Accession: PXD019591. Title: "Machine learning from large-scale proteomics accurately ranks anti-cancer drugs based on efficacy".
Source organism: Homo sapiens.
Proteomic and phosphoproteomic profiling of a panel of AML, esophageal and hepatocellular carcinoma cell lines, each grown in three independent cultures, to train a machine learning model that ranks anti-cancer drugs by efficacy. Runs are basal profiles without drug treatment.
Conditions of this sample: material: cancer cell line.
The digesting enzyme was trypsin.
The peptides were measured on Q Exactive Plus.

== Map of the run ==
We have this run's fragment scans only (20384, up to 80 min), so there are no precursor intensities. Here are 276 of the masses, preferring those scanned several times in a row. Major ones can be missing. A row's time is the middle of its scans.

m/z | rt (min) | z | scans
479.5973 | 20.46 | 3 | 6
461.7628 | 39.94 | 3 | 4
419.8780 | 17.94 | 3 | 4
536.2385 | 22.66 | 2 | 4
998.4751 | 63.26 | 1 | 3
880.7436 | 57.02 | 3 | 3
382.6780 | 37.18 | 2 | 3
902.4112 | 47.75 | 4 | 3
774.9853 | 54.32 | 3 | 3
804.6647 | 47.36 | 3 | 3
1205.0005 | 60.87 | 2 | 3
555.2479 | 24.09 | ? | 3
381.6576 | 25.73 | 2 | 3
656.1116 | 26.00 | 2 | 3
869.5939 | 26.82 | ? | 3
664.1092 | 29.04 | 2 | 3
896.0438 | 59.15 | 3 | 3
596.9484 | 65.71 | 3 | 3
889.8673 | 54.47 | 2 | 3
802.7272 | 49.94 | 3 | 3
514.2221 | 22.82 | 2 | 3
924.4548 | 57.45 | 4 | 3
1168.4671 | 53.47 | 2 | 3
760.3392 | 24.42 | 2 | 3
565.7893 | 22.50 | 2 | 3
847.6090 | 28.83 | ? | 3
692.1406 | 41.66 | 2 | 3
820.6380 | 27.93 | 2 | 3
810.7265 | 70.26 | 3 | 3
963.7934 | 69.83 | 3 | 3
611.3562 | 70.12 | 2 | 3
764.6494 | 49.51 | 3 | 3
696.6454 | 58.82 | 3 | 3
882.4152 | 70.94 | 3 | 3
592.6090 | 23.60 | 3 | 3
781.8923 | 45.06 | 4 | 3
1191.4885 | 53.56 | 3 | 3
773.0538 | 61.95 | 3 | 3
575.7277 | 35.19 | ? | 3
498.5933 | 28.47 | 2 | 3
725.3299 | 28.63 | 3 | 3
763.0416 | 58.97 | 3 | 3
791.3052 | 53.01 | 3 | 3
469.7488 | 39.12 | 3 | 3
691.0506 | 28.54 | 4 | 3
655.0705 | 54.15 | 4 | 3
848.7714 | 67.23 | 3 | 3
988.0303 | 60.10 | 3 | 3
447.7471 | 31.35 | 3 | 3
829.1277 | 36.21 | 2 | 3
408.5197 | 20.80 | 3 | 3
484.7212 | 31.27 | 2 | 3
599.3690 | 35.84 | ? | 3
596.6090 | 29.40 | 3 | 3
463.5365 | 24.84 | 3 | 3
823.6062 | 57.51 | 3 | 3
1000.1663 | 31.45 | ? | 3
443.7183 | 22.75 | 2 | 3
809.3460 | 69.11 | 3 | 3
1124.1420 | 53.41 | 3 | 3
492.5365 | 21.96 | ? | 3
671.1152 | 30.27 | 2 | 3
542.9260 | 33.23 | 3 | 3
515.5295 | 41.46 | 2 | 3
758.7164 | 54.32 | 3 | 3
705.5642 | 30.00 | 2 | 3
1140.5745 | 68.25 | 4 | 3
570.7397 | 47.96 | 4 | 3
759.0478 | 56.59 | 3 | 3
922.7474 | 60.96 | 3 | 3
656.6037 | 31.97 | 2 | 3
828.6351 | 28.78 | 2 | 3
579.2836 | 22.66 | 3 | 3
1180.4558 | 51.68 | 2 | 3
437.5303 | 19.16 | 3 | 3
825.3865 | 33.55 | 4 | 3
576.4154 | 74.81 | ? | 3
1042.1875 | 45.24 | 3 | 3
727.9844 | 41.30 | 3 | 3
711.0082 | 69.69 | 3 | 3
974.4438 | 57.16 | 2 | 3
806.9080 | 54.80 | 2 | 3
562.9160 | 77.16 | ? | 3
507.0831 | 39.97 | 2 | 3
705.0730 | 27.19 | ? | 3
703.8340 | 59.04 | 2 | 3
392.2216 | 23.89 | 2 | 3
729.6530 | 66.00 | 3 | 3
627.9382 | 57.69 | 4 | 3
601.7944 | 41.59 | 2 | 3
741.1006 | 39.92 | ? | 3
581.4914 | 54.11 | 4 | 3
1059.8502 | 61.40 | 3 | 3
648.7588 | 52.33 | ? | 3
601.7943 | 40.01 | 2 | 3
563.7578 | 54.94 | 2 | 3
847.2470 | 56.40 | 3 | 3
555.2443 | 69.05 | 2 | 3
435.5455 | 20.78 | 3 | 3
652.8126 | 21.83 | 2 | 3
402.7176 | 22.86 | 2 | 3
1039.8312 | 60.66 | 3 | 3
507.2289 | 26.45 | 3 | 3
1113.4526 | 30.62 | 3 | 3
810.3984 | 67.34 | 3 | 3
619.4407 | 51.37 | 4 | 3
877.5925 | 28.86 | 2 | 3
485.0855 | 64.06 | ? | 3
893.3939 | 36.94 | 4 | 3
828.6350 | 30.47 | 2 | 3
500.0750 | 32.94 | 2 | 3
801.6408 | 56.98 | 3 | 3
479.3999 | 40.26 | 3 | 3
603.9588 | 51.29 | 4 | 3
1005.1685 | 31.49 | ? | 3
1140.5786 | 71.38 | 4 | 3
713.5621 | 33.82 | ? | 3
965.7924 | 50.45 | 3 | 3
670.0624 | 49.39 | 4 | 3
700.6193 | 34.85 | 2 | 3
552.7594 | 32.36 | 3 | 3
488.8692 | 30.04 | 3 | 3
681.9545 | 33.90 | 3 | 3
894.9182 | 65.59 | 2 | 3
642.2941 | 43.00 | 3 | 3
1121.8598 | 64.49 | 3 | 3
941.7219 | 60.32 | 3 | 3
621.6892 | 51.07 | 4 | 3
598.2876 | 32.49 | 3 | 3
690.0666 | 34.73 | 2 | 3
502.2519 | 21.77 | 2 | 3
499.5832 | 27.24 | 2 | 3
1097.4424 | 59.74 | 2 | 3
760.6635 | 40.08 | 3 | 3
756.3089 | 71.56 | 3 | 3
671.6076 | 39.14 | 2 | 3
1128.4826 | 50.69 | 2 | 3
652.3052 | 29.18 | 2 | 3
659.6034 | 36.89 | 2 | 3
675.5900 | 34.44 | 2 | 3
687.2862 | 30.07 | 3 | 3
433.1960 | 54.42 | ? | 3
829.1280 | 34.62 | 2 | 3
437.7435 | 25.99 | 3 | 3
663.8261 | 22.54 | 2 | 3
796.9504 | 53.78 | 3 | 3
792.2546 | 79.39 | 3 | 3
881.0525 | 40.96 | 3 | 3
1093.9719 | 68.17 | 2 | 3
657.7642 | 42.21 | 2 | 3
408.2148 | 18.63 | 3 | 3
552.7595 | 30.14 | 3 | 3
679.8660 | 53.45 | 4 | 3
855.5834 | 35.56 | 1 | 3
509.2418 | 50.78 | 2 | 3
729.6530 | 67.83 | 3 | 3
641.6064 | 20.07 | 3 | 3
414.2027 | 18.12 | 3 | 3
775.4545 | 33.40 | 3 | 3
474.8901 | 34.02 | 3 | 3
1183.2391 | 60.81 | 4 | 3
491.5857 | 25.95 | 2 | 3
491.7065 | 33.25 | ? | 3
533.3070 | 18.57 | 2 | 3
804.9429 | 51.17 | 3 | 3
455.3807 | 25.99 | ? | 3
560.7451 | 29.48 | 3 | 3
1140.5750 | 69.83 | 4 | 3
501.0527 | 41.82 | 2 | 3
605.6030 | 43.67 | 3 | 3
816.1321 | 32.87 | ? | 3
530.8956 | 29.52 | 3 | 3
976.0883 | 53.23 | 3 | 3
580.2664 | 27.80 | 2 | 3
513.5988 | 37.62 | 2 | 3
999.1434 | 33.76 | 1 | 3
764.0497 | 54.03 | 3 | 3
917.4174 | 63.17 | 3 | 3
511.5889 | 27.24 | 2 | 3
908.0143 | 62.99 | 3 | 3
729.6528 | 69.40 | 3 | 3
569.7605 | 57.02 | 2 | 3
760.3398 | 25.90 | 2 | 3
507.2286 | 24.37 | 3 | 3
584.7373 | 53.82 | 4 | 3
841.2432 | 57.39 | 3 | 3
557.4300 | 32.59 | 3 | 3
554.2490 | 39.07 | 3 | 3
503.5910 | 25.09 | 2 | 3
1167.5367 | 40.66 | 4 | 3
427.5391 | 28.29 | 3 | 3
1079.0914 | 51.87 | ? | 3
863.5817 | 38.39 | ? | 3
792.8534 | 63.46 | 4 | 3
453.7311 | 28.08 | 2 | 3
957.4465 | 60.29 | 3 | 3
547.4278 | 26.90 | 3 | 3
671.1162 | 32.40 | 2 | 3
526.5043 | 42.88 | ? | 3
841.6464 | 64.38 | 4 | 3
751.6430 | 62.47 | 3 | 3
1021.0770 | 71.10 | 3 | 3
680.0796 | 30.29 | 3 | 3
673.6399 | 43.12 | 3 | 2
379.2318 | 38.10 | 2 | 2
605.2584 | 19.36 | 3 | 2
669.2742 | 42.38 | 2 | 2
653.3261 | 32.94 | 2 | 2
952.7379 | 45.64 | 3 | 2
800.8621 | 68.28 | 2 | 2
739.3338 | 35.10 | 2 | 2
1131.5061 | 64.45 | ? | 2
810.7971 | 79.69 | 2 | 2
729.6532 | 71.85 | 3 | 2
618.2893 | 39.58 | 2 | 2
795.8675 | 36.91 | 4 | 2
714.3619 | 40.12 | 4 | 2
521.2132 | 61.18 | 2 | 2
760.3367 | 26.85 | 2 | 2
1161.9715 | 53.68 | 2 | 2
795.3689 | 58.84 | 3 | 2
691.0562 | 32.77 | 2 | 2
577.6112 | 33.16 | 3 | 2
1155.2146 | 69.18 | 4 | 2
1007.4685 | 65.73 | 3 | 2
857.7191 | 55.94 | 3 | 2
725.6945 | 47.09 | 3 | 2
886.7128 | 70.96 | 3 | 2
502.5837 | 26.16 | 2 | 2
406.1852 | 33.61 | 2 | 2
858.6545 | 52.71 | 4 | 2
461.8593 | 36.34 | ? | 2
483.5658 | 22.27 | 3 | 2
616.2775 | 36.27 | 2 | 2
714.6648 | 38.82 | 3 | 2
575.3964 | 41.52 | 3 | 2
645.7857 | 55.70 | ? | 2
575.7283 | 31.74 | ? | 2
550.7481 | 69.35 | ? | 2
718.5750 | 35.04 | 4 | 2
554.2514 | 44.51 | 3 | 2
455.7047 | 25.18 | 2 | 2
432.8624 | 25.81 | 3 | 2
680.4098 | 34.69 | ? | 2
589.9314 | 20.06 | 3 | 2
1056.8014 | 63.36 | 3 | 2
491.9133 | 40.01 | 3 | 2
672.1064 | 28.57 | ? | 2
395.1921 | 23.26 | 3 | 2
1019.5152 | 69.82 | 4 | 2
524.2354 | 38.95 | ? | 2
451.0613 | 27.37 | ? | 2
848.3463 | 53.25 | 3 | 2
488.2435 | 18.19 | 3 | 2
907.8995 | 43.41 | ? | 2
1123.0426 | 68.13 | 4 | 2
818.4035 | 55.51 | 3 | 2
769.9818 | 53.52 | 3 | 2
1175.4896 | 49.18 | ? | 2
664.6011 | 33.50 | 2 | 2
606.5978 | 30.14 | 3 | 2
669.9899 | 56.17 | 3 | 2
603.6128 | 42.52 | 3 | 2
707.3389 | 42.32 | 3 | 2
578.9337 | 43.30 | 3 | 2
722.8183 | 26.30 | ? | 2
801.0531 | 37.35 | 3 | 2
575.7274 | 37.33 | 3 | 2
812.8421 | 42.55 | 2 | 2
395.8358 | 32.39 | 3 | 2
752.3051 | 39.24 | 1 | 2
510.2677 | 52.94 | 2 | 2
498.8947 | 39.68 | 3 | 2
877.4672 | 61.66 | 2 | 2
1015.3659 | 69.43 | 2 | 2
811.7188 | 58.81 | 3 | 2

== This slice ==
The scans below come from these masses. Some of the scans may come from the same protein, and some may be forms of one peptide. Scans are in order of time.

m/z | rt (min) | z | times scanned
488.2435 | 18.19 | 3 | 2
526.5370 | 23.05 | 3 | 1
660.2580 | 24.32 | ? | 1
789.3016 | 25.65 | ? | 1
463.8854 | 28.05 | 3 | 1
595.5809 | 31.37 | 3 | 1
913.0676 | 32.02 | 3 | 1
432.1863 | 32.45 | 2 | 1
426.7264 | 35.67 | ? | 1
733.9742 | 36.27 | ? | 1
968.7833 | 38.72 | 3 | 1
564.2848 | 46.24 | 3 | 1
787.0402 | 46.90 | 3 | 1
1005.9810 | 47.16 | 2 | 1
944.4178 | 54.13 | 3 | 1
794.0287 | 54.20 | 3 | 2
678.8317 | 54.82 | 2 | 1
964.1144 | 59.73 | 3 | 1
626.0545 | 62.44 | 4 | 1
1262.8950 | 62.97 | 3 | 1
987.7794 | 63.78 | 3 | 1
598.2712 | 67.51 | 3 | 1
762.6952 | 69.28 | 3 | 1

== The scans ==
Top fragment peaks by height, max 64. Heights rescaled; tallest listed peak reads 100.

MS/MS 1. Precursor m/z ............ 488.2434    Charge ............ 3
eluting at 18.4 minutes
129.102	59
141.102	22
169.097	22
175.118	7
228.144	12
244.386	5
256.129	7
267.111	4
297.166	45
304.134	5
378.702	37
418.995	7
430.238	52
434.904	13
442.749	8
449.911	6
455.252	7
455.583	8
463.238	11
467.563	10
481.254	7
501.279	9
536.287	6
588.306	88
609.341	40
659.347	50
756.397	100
What it could be:
#1 RAS(ph)PSKPASAPASR [95%]
From: Microtubule-associated protein 4 (MAP4, P27816)
Labelled peaks:
* 141.102 = internal PA-CO
* 169.097 = internal PA
* 175.118 = y1
* 228.144 = b2
* 256.129 = internal PAS
* 297.166 = b3-H3PO4
* 378.702 = y8^2
* 430.238 = y4
* 442.749 = y9^2
* 455.583 = prec-H3PO4^3
* 481.254 = b5-H3PO4
* 501.279 = y5
* 588.306 = y6
* 609.341 = b6-H3PO4
* 659.347 = y7
* 756.397 = y8

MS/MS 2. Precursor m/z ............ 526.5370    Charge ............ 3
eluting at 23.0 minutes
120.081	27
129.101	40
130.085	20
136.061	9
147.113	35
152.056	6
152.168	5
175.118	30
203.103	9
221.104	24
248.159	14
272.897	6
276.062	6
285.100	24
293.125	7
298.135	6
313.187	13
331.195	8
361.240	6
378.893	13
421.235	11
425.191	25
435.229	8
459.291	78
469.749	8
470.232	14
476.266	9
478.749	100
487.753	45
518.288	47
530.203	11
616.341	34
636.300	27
What it could be:
#1 M(ox)HSTGTGS(ph)SC(cam)DLTK [70%]
#2 M(ox)HSTGTGSS(ph)C(cam)DLTK [15%]
#3 M(ox)HSTGT(ph)GSSC(cam)DLTK [5%]
Same sequence; the site is what is uncertain.
From: Rho GTPase-activating protein 31 (ARHGAP31, Q2M1Z3)
Labelled peaks (best match):
* 129.101 = y1-H2O
* 130.085 = y1-NH3
* 147.113 = y1
* 221.104 = b2-CH4SO
* 248.159 = y2
* 285.100 = b2
* 361.240 = y3
* 425.191 = y8-H3PO4^2
* 476.266 = y4
* 530.203 = b5
* 636.300 = y5

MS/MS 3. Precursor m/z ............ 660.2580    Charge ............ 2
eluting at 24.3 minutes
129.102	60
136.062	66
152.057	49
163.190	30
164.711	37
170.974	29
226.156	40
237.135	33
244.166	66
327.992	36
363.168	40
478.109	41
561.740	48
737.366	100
What it could be:
#1 KM(ox)SQPGS(ph)PS(ph)PK [45%]
#2 KM(ox)S(ph)QPGSPS(ph)PK [10%]
#3 KM(ox)S(ph)QPGS(ph)PSPK [5%]
Same sequence; the site is what is uncertain.
From: Chromodomain-helicase-DNA-binding protein 4 (CHD4, Q14839), if the peptide is right
Labelled peaks (best match):
* 129.102 = y1-H2O
* 226.156 = y2-H2O
* 244.166 = y2
* 363.168 = b3

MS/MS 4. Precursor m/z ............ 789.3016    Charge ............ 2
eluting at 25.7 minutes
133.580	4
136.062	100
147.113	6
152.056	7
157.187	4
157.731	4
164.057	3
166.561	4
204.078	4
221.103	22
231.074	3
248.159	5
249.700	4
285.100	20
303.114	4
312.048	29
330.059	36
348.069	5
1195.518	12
What it could be:
#1 M(ox)HS(ph)TGTGSSC(cam)DLTK [15%]
#2 M(ox)HSTGTGSS(ph)C(cam)DLTK [15%]
#3 M(ox)HSTGTGS(ph)SC(cam)DLTK [15%]
#4 M(ox)HSTGT(ph)GSSC(cam)DLTK [5%]
Same sequence; the site is what is uncertain.
From: Rho GTPase-activating protein 31 (ARHGAP31, Q2M1Z3), if the peptide is right
Labelled peaks (best match):
* 147.113 = y1
* 221.103 = b2-CH4SO
* 248.159 = y2
* 285.100 = b2
* 1195.518 = y12-H3PO4

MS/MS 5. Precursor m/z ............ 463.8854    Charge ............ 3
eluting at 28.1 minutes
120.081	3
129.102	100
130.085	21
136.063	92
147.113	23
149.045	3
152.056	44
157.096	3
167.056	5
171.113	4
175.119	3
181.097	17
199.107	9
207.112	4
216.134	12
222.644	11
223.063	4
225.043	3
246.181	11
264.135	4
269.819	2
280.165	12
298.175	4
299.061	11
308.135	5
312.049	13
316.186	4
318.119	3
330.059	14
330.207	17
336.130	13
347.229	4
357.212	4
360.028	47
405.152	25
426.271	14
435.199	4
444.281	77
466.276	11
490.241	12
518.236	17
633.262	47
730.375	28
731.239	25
What it could be:
#1 (pyro)-QSHS(ph)LDSKPTVK [95%]
From: Rho GTPase-activating protein 31 (ARHGAP31, Q2M1Z3)
Labelled peaks:
* 129.102 = y1-H2O
* 130.085 = y1-NH3
* 147.113 = y1
* 222.644 = y4^2
* 246.181 = y2
* 280.165 = internal PTV-H2O
* 298.175 = internal PTV
* 308.135 = a3
* 318.119 = b3-H2O
* 330.207 = y6^2
* 336.130 = b3
* 347.229 = y3
* 405.152 = b4-H3PO4
* 426.271 = y4-H2O
* 444.281 = y4
* 518.236 = b5-H3PO4
* 633.262 = b6-H3PO4
* 731.239 = b6

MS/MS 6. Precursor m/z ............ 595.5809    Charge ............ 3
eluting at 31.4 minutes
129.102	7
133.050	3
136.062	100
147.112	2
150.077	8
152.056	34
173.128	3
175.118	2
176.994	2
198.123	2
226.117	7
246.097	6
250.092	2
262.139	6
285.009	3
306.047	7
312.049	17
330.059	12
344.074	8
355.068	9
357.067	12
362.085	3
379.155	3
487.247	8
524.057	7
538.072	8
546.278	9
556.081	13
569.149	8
What it could be:
#1 PQSFC(cam)HSSSIS(ph)PQDK [55%]
#2 PQSFC(cam)HSSS(ph)ISPQDK [10%]
#3 PQSFC(cam)HSS(ph)SISPQDK [10%]
#4 PQSFC(cam)HS(ph)SSISPQDK [10%]
Same sequence; the site is what is uncertain.
From: Arf-GAP with SH3 domain, ANK repeat and PH domain-containing protein 1 (ASAP1, Q9ULH1)
Labelled peaks (best match):
* 129.102 = y1-H2O
* 147.112 = y1
* 198.123 = a2
* 226.117 = b2
* 262.139 = y2
* 379.155 = b6^2
* 487.247 = y4

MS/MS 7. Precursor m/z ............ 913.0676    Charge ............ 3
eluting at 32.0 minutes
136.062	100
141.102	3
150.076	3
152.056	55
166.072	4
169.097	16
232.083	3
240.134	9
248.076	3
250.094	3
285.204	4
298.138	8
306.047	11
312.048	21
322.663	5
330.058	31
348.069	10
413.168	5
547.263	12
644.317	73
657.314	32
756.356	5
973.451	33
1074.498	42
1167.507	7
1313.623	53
What it could be:
#1 RKSEDGT(ph)PAEDGTPAATGGSQPPSMGR [35%]
#2 RKSEDGTPAEDGT(ph)PAATGGSQPPSMGR [30%]
#3 RKS(ph)EDGTPAEDGTPAATGGSQPPSMGR [20%]
Same sequence; the site is what is uncertain.
From: Myb-binding protein 1A (MYBBP1A, Q9BQG0)
Labelled peaks (best match):
* 141.102 = internal PA-CO
* 169.097 = internal PA
* 240.134 = internal PAA
* 285.204 = b2
* 298.138 = internal PAE
* 322.663 = y6^2
* 413.168 = internal PAED
* 547.263 = y5
* 644.317 = y6
* 657.314 = y14^2
* 756.356 = b7-H3PO4
* 973.451 = y10
* 1074.498 = y11
* 1313.623 = y14

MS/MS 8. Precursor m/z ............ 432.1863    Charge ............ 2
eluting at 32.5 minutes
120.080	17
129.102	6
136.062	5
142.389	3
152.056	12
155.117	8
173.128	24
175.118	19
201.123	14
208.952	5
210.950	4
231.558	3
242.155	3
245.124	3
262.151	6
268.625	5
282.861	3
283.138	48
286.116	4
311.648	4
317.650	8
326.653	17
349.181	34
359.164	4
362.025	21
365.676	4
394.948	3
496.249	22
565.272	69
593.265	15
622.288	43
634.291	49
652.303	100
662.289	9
What it could be:
#1 LSS(ph)FSSR [99%]
From: Arf-GAP with SH3 domain, ANK repeat and PH domain-containing protein 1 (ASAP1, Q9ULH1)
Labelled peaks:
* 120.080 = imm(F)
* 173.128 = a2
* 175.118 = y1
* 201.123 = b2
* 245.124 = y2-NH3
* 262.151 = y2
* 283.138 = y5-H3PO4^2
* 326.653 = y6-H3PO4^2
* 349.181 = y3
* 496.249 = y4
* 565.272 = y5-H3PO4
* 652.303 = y6-H3PO4

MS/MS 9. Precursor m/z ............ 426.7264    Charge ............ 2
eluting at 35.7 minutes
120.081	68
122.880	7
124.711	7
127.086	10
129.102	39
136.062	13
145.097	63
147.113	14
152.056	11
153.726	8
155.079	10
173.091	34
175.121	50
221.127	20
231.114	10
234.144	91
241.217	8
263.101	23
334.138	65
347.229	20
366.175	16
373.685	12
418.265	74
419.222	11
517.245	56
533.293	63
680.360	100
What it could be:
#1 ATFDAISK [99%]
From: Small ribosomal subunit protein uS5 (RPS2, P15880)
Labelled peaks:
* 120.081 = imm(F)
* 129.102 = y1-H2O
* 145.097 = a2
* 147.113 = y1
* 155.079 = b2-H2O
* 173.091 = b2
* 234.144 = y2
* 263.101 = internal FD
* 334.138 = internal FDA
* 347.229 = y3
* 418.265 = y4
* 533.293 = y5
* 680.360 = y6

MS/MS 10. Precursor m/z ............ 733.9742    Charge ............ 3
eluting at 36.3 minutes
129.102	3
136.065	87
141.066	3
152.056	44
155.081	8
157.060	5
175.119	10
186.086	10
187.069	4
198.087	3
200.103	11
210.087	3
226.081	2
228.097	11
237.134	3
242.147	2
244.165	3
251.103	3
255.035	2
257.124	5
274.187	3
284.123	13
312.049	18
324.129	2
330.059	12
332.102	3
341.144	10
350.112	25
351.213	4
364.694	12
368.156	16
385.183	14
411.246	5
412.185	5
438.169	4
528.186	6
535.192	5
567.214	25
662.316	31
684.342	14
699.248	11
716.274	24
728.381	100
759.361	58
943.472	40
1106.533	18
What it could be:
#1 SS(ph)AGGGGEPGEGAYSQPGYHVR [55%]
#2 S(ph)SAGGGGEPGEGAYSQPGYHVR [30%]
Same sequence; the site is what is uncertain.
From: Ankyrin repeat domain-containing protein 26 (ANKRD26, Q9UPS8)
Labelled peaks (best match):
* 157.060 = b2-H3PO4
* 175.119 = y1
* 186.086 = internal AGG
* 228.097 = b3-H3PO4
* 255.035 = b2
* 274.187 = y2
* 284.123 = internal GEP
* 341.144 = internal GGEP
* 364.694 = y6^2
* 411.246 = y3
* 728.381 = y6
* 759.361 = y14^2
* 943.472 = y8
* 1106.533 = y9

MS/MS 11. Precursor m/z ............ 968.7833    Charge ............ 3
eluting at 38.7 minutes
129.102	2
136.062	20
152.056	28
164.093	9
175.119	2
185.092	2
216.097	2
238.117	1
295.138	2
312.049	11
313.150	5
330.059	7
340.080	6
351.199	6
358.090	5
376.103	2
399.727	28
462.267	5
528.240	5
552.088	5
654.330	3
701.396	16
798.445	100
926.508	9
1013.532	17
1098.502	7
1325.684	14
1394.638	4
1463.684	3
What it could be:
#1 TKDQPDGSSLS(ph)PAQSPSQSQPPAASSLR [45%]
#2 T(ph)KDQPDGSSLSPAQSPSQSQPPAASSLR [15%]
#3 TKDQPDGSS(ph)LSPAQSPSQSQPPAASSLR [10%]
#4 TKDQPDGSSLSPAQS(ph)PSQSQPPAASSLR [10%]
Same sequence; the site is what is uncertain.
From: Myosin phosphatase Rho-interacting protein (MPRIP, Q6WCQ1), if the peptide is right
Labelled peaks (best match):
* 175.119 = y1
* 185.092 = internal SP
* 216.097 = internal QS
* 295.138 = internal QSP-H2O
* 313.150 = internal QSP
* 351.199 = y7^2
* 399.727 = y8^2
* 462.267 = y4
* 528.240 = internal PSQSQ
* 654.330 = y13-H2O^2
* 701.396 = y7
* 798.445 = y8
* 926.508 = y9
* 1013.532 = y10
* 1098.502 = b11-H3PO4
* 1325.684 = y13
* 1394.638 = b14-H3PO4

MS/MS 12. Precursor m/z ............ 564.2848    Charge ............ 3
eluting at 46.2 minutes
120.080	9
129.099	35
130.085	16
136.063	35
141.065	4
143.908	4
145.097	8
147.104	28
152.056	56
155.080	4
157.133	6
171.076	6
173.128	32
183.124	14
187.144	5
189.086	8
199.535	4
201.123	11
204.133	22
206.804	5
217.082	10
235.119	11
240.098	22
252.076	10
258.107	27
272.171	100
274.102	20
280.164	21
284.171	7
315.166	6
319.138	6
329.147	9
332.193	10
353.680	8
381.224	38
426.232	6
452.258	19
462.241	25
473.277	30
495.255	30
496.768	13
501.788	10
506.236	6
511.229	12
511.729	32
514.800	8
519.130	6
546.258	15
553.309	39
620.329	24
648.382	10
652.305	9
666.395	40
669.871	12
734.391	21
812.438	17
What it could be:
#1 SSTAISTS(ph)PLLTAPHK [80%]
From: Cyclic AMP-responsive element-binding protein 3-like protein 1 (CREB3L1, Q96BA8), if the peptide is right
Labelled peaks:
* 130.085 = y1-NH3
* 258.107 = b3-H2O
* 284.171 = y2
* 329.147 = b4-H2O
* 381.224 = y3
* 452.258 = y4
* 473.277 = y9-H3PO4^2
* 553.309 = y5
* 648.382 = y6-H2O
* 666.395 = y6

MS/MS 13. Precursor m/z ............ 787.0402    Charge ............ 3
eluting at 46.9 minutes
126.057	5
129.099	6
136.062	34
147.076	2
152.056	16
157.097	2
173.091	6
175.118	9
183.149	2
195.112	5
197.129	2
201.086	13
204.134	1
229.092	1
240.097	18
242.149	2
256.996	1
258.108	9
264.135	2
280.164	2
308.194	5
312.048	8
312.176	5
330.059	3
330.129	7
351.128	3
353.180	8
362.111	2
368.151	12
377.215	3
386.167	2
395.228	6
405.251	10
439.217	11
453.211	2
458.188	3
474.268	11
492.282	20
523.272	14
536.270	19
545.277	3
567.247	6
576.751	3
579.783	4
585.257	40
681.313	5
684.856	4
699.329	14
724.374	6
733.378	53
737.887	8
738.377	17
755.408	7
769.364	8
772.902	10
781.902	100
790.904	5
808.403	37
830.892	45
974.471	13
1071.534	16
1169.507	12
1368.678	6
What it could be:
#1 AEEQQLPPPLSPPS(ph)PSTPNHR [98%]
From: Myosin phosphatase Rho-interacting protein (MPRIP, Q6WCQ1)
Labelled peaks:
* 173.091 = a2
* 175.118 = y1
* 195.112 = internal PP
* 201.086 = b2
* 240.097 = internal EQ-H2O
* 242.149 = internal QL
* 258.108 = internal EQ
* 308.194 = internal LPP
* 312.176 = y2
* 330.129 = b3
* 362.111 = internal PPS(ph)
* 386.167 = internal EQQ
* 395.228 = internal PPLS
* 405.251 = internal LPPP
* 439.217 = y8-H3PO4^2
* 458.188 = b4
* 492.282 = internal PPPLS
* 523.272 = y4
* 536.270 = y10-H3PO4^2
* 579.783 = y11-H3PO4^2
* 585.257 = y10^2
* 681.313 = b6-H2O
* 684.856 = y13-H3PO4^2
* 699.329 = b6
* 733.378 = y14-H3PO4^2
* 781.902 = y15-H3PO4^2
* 808.403 = y7
* 830.892 = y15^2
* 974.471 = y9-H3PO4
* 1071.534 = y10-H3PO4
* 1169.507 = y10

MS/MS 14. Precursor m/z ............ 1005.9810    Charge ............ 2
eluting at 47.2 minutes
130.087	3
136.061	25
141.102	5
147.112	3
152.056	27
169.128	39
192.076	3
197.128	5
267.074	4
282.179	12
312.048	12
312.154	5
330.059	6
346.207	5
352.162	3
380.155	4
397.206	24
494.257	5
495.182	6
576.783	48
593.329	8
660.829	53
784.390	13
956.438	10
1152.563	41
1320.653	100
What it could be:
#1 S(ph)VIDPVPAPVGDSHVDGAAK [99%]
From: Serine/threonine-protein kinase PAK 2 (PAK2, Q13177)
Labelled peaks:
* 130.087 = y1-NH3
* 147.112 = y1
* 197.128 = internal PV
* 267.074 = b2
* 282.179 = b3-H3PO4
* 312.154 = internal DPV
* 346.207 = y4
* 352.162 = a3
* 380.155 = b3
* 397.206 = b4-H3PO4
* 494.257 = b5-H3PO4
* 495.182 = b4
* 576.783 = y12^2
* 593.329 = b6-H3PO4
* 660.829 = y14^2
* 784.390 = y8
* 956.438 = b9
* 1152.563 = y12
* 1320.653 = y14

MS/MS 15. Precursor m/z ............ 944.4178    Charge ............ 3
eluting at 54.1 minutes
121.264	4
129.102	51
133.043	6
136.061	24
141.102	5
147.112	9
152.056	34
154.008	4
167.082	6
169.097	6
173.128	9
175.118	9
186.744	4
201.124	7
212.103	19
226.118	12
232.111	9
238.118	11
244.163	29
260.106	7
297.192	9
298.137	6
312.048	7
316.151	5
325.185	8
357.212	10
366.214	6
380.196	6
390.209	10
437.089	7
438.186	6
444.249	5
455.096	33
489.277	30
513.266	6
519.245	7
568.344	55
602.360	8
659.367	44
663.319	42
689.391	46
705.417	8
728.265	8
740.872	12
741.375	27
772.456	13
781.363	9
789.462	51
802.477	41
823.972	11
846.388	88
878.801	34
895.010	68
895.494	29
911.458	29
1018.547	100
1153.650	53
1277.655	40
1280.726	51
What it could be:
#1 SLDNKGDT(ph)DGEDQVC(cam)VSEISIVTNR [55%]
#2 S(ph)LDNKGDTDGEDQVC(cam)VSEISIVTNR [30%]
Same sequence; the site is what is uncertain.
From: Aftiphilin (AFTPH, Q6ULP2)
Labelled peaks (best match):
* 133.043 = imm(C(cam))
* 173.128 = a2
* 175.118 = y1
* 201.124 = b2
* 298.137 = b3-H2O
* 316.151 = b3
* 390.209 = y3
* 489.277 = y4
* 602.360 = y5
* 689.391 = y6
* 728.265 = b13^2
* 802.477 = y7
* 1018.547 = y9
* 1277.655 = y11

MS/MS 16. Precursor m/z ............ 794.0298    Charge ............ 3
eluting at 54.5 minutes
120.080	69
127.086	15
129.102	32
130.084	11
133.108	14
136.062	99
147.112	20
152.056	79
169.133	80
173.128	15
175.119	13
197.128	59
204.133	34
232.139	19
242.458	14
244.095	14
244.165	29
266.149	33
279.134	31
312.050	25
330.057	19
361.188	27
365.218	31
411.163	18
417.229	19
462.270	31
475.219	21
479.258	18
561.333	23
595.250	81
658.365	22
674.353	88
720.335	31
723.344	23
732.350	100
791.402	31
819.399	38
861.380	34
What it could be:
#1 VPPAPVPC(cam)PPPS(ph)PGPSAVPSS(ph)PK isolated at M+1 [70%]
#2 VPPAPVPC(cam)PPPSPGPS(ph)AVPSS(ph)PK isolated at M+1 [10%]
#3 VPPAPVPC(cam)PPPS(ph)PGPSAVPS(ph)SPK isolated at M+1 [10%]
Same sequence; the site is what is uncertain.
From: BAG family molecular chaperone regulator 3 (BAG3, O95817)
Labelled peaks (best match):
* 129.102 = y1-H2O
* 130.084 = y1-NH3
* 147.112 = y1
* 169.133 = a2
* 197.128 = b2
* 244.165 = y2
* 266.149 = internal PPA
* 365.218 = b4
* 411.163 = y3
* 462.270 = b5
* 475.219 = y9^2
* 561.333 = b6
* 595.250 = y5
* 732.350 = y15-H3PO4^2

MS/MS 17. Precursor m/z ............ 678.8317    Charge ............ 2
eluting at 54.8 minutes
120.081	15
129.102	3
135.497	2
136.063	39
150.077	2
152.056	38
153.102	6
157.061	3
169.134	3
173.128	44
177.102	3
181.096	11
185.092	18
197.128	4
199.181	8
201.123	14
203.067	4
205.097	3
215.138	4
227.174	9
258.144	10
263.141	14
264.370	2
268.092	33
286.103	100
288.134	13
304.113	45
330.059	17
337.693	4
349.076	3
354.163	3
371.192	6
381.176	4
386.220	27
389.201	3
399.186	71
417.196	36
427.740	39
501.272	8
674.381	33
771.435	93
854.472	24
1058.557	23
What it could be:
#1 TVGFT(ph)PPTSLTR [85%]
From: Coiled-coil domain-containing protein 6 (CCDC6, Q16204)
Labelled peaks:
* 120.081 = imm(F)
* 173.128 = a2
* 201.123 = b2
* 258.144 = b3
* 337.693 = y6^2
* 386.220 = y7^2
* 427.740 = y8-H3PO4^2
* 501.272 = y9-H3PO4^2
* 674.381 = y6
* 771.435 = y7
* 854.472 = y8-H3PO4
* 1058.557 = y10-H3PO4

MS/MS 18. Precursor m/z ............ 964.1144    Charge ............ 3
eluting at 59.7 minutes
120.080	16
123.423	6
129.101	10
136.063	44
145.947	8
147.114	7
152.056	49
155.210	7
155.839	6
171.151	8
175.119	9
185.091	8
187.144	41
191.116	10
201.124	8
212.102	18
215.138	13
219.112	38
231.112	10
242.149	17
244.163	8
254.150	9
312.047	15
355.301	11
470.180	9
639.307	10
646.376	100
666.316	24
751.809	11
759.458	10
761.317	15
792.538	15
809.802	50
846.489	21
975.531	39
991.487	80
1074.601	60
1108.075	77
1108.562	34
What it could be:
#1 TLFEDRDS(ph)DSQDEVVVESLPTTSIK [45%]
#2 TLFEDRDSDS(ph)QDEVVVESLPTTSIK [40%]
Same sequence; the site is what is uncertain.
From: Ankyrin repeat domain-containing protein 26 (ANKRD26, Q9UPS8)
Labelled peaks (best match):
* 120.080 = imm(F)
* 129.101 = y1-H2O
* 147.114 = y1
* 187.144 = a2
* 215.138 = b2
* 646.376 = y6
* 759.458 = y7
* 809.802 = b13^2
* 846.489 = y8
* 975.531 = y9
* 1074.601 = y10

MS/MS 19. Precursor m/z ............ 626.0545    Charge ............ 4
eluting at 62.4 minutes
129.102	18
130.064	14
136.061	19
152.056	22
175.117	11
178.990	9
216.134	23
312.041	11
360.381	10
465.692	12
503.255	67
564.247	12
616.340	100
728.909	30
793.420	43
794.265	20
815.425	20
What it could be:
#1 SKT(ph)FDWAEFRPIQQALAQER [75%]
#2 S(ph)KTFDWAEFRPIQQALAQER [15%]
Same sequence; the site is what is uncertain.
From: Myosin phosphatase Rho-interacting protein (MPRIP, Q6WCQ1)
Labelled peaks (best match):
* 175.117 = y1
* 216.134 = b2
* 503.255 = y4
* 616.340 = y5
* 728.909 = y12^2
* 793.420 = y13^2
* 815.425 = y7

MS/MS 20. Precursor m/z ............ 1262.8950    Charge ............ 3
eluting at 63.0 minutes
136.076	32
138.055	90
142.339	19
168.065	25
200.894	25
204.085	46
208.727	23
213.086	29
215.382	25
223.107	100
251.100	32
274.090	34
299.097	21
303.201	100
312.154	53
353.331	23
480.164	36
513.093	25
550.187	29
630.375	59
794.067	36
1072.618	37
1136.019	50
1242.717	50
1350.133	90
What it could be:
#1 SYNDSPDVIVEAQFDGSDS(ph)EDGHGITQNVLVDGVK [20%]
#2 SYNDSPDVIVEAQFDGS(ph)DSEDGHGITQNVLVDGVK [20%]
#3 SYNDSPDVIVEAQFDGSDSEDGHGIT(ph)QNVLVDGVK [10%]
#4 SYNDS(ph)PDVIVEAQFDGSDSEDGHGITQNVLVDGVK [5%]
Same sequence; the site is what is uncertain.
From: DIS3-like exonuclease 2 (DIS3L2, Q8IYB7), if the peptide is right
Labelled peaks (best match):
* 136.076 = imm(Y)
* 213.086 = internal PD
* 223.107 = a2
* 251.100 = b2
* 303.201 = y3
* 312.154 = internal PDV
* 480.164 = b4
* 550.187 = b5-NH3
* 630.375 = y6
* 1072.618 = y10
* 1136.019 = y22-H3PO4^2
* 1242.717 = y12

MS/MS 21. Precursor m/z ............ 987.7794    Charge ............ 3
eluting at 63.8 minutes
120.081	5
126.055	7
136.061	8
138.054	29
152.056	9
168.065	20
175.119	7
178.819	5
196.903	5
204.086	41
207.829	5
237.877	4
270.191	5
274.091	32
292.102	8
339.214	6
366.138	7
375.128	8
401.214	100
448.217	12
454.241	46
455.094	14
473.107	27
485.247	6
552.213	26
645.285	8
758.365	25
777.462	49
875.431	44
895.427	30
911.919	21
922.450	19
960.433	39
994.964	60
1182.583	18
What it could be:
#1 RLS(ph)DPLLPS(ph)PEDETGSLVHLEDPER [85%]
From: Protein phosphatase Slingshot homolog 1 (SSH1, Q8WYL5)
Labelled peaks:
* 175.119 = y1
* 270.191 = b2
* 339.214 = b3-H3PO4
* 401.214 = y3
* 448.217 = y7^2
* 454.241 = b4-H3PO4
* 552.213 = b4
* 645.285 = y5
* 758.365 = y6
* 777.462 = b7-H3PO4
* 875.431 = b7
* 895.427 = y7
* 911.919 = y16^2
* 994.964 = y18-H3PO4^2

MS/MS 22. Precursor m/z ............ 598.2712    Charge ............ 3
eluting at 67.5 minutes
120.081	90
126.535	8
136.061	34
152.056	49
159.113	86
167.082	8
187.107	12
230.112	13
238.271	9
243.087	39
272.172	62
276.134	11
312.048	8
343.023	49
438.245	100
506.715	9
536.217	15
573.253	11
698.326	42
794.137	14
What it could be:
#1 SVFTSSLFQMEPS(ph)PR [90%]
From: Rho GTPase-activating protein 31 (ARHGAP31, Q2M1Z3)
Labelled peaks:
* 120.081 = imm(F)
* 159.113 = a2
* 187.107 = b2
* 272.172 = y2
* 276.134 = internal FQ
* 438.245 = y4-H3PO4
* 536.217 = y4
* 698.326 = y6-H3PO4

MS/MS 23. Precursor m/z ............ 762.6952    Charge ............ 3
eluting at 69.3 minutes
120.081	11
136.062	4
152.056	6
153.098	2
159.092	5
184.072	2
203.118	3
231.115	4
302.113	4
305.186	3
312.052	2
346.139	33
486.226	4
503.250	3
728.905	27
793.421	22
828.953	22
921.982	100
What it could be:
#1 T(ph)FDWAEFRPIQQALAQER [90%]
From: Myosin phosphatase Rho-interacting protein (MPRIP, Q6WCQ1)
Labelled peaks:
* 120.081 = imm(F)
* 159.092 = imm(W)
* 231.115 = b2-H3PO4
* 302.113 = internal DW
* 346.139 = b3-H3PO4
* 486.226 = y4-NH3
* 503.250 = y4
* 728.905 = y12^2
* 793.421 = y13^2
* 828.953 = y14^2
* 921.982 = y15^2

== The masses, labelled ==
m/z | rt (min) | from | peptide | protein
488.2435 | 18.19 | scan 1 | RAS(ph)PSKPASAPASR | MAP4
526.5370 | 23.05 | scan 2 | M(ox)HSTGTGS(ph)SC(cam)DLTK (site uncertain) | ARHGAP31
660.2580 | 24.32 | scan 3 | KM(ox)SQPGS(ph)PS(ph)PK (only a guess) | CHD4, if the peptide is right
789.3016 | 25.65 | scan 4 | M(ox)HS(ph)TGTGSSC(cam)DLTK (only a guess) | ARHGAP31, if the peptide is right
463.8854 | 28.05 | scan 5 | (pyro)-QSHS(ph)LDSKPTVK | ARHGAP31
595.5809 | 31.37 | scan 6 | PQSFC(cam)HSSSIS(ph)PQDK (site uncertain) | ASAP1
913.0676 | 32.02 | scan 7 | RKSEDGT(ph)PAEDGTPAATGGSQPPSMGR (site uncertain) | MYBBP1A
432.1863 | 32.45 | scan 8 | LSS(ph)FSSR | ASAP1
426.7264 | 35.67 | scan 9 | ATFDAISK | RPS2
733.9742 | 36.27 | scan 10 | SS(ph)AGGGGEPGEGAYSQPGYHVR (site uncertain) | ANKRD26
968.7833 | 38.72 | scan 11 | TKDQPDGSSLS(ph)PAQSPSQSQPPAASSLR (only a guess) | MPRIP, if the peptide is right
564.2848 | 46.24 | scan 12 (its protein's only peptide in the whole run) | SSTAISTS(ph)PLLTAPHK (uncertain) | CREB3L1, if the peptide is right (rests on one peptide)
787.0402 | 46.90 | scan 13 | AEEQQLPPPLSPPS(ph)PSTPNHR | MPRIP
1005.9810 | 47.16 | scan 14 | S(ph)VIDPVPAPVGDSHVDGAAK | PAK2
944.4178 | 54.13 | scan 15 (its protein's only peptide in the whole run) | SLDNKGDT(ph)DGEDQVC(cam)VSEISIVTNR (site uncertain) | AFTPH (rests on one peptide)
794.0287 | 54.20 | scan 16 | VPPAPVPC(cam)PPPS(ph)PGPSAVPSS(ph)PK isolated at M+1 (site uncertain) | BAG3
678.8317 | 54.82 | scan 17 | TVGFT(ph)PPTSLTR | CCDC6
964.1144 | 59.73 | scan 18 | TLFEDRDS(ph)DSQDEVVVESLPTTSIK (site uncertain) | ANKRD26
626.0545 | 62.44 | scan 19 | SKT(ph)FDWAEFRPIQQALAQER (site uncertain) | MPRIP
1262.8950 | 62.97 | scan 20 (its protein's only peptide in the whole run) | SYNDSPDVIVEAQFDGSDS(ph)EDGHGITQNVLVDGVK (only a guess) | DIS3L2, if the peptide is right (rests on one peptide)
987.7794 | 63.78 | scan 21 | RLS(ph)DPLLPS(ph)PEDETGSLVHLEDPER | SSH1
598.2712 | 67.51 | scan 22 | SVFTSSLFQMEPS(ph)PR | ARHGAP31
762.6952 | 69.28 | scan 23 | T(ph)FDWAEFRPIQQALAQER | MPRIP

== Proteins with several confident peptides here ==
- Scans 2, 5 and 22: 3 peptides of Rho GTPase-activating protein 31 (ARHGAP31, Q2M1Z3). These scans cover residues 380-393, 464-478 and 951-962 of its 1444 residues. Scan 4 may belong here too.
- Scans 6 and 8: 2 peptides of Arf-GAP with SH3 domain, ANK repeat and PH domain-containing protein 1 (ASAP1, Q9ULH1). These scans cover residues 8-14 and 736-750 of its 1129 residues.
- Scans 10 and 18: 2 peptides of Ankyrin repeat domain-containing protein 26 (ANKRD26, Q9UPS8). These scans cover residues 22-43 and 305-329 of its 1710 residues.
- Scans 13, 19 and 23: 3 peptides of Myosin phosphatase Rho-interacting protein (MPRIP, Q6WCQ1). These scans cover residues 279-299 and 540-559 of its 1025 residues. Scan 11 may belong here too.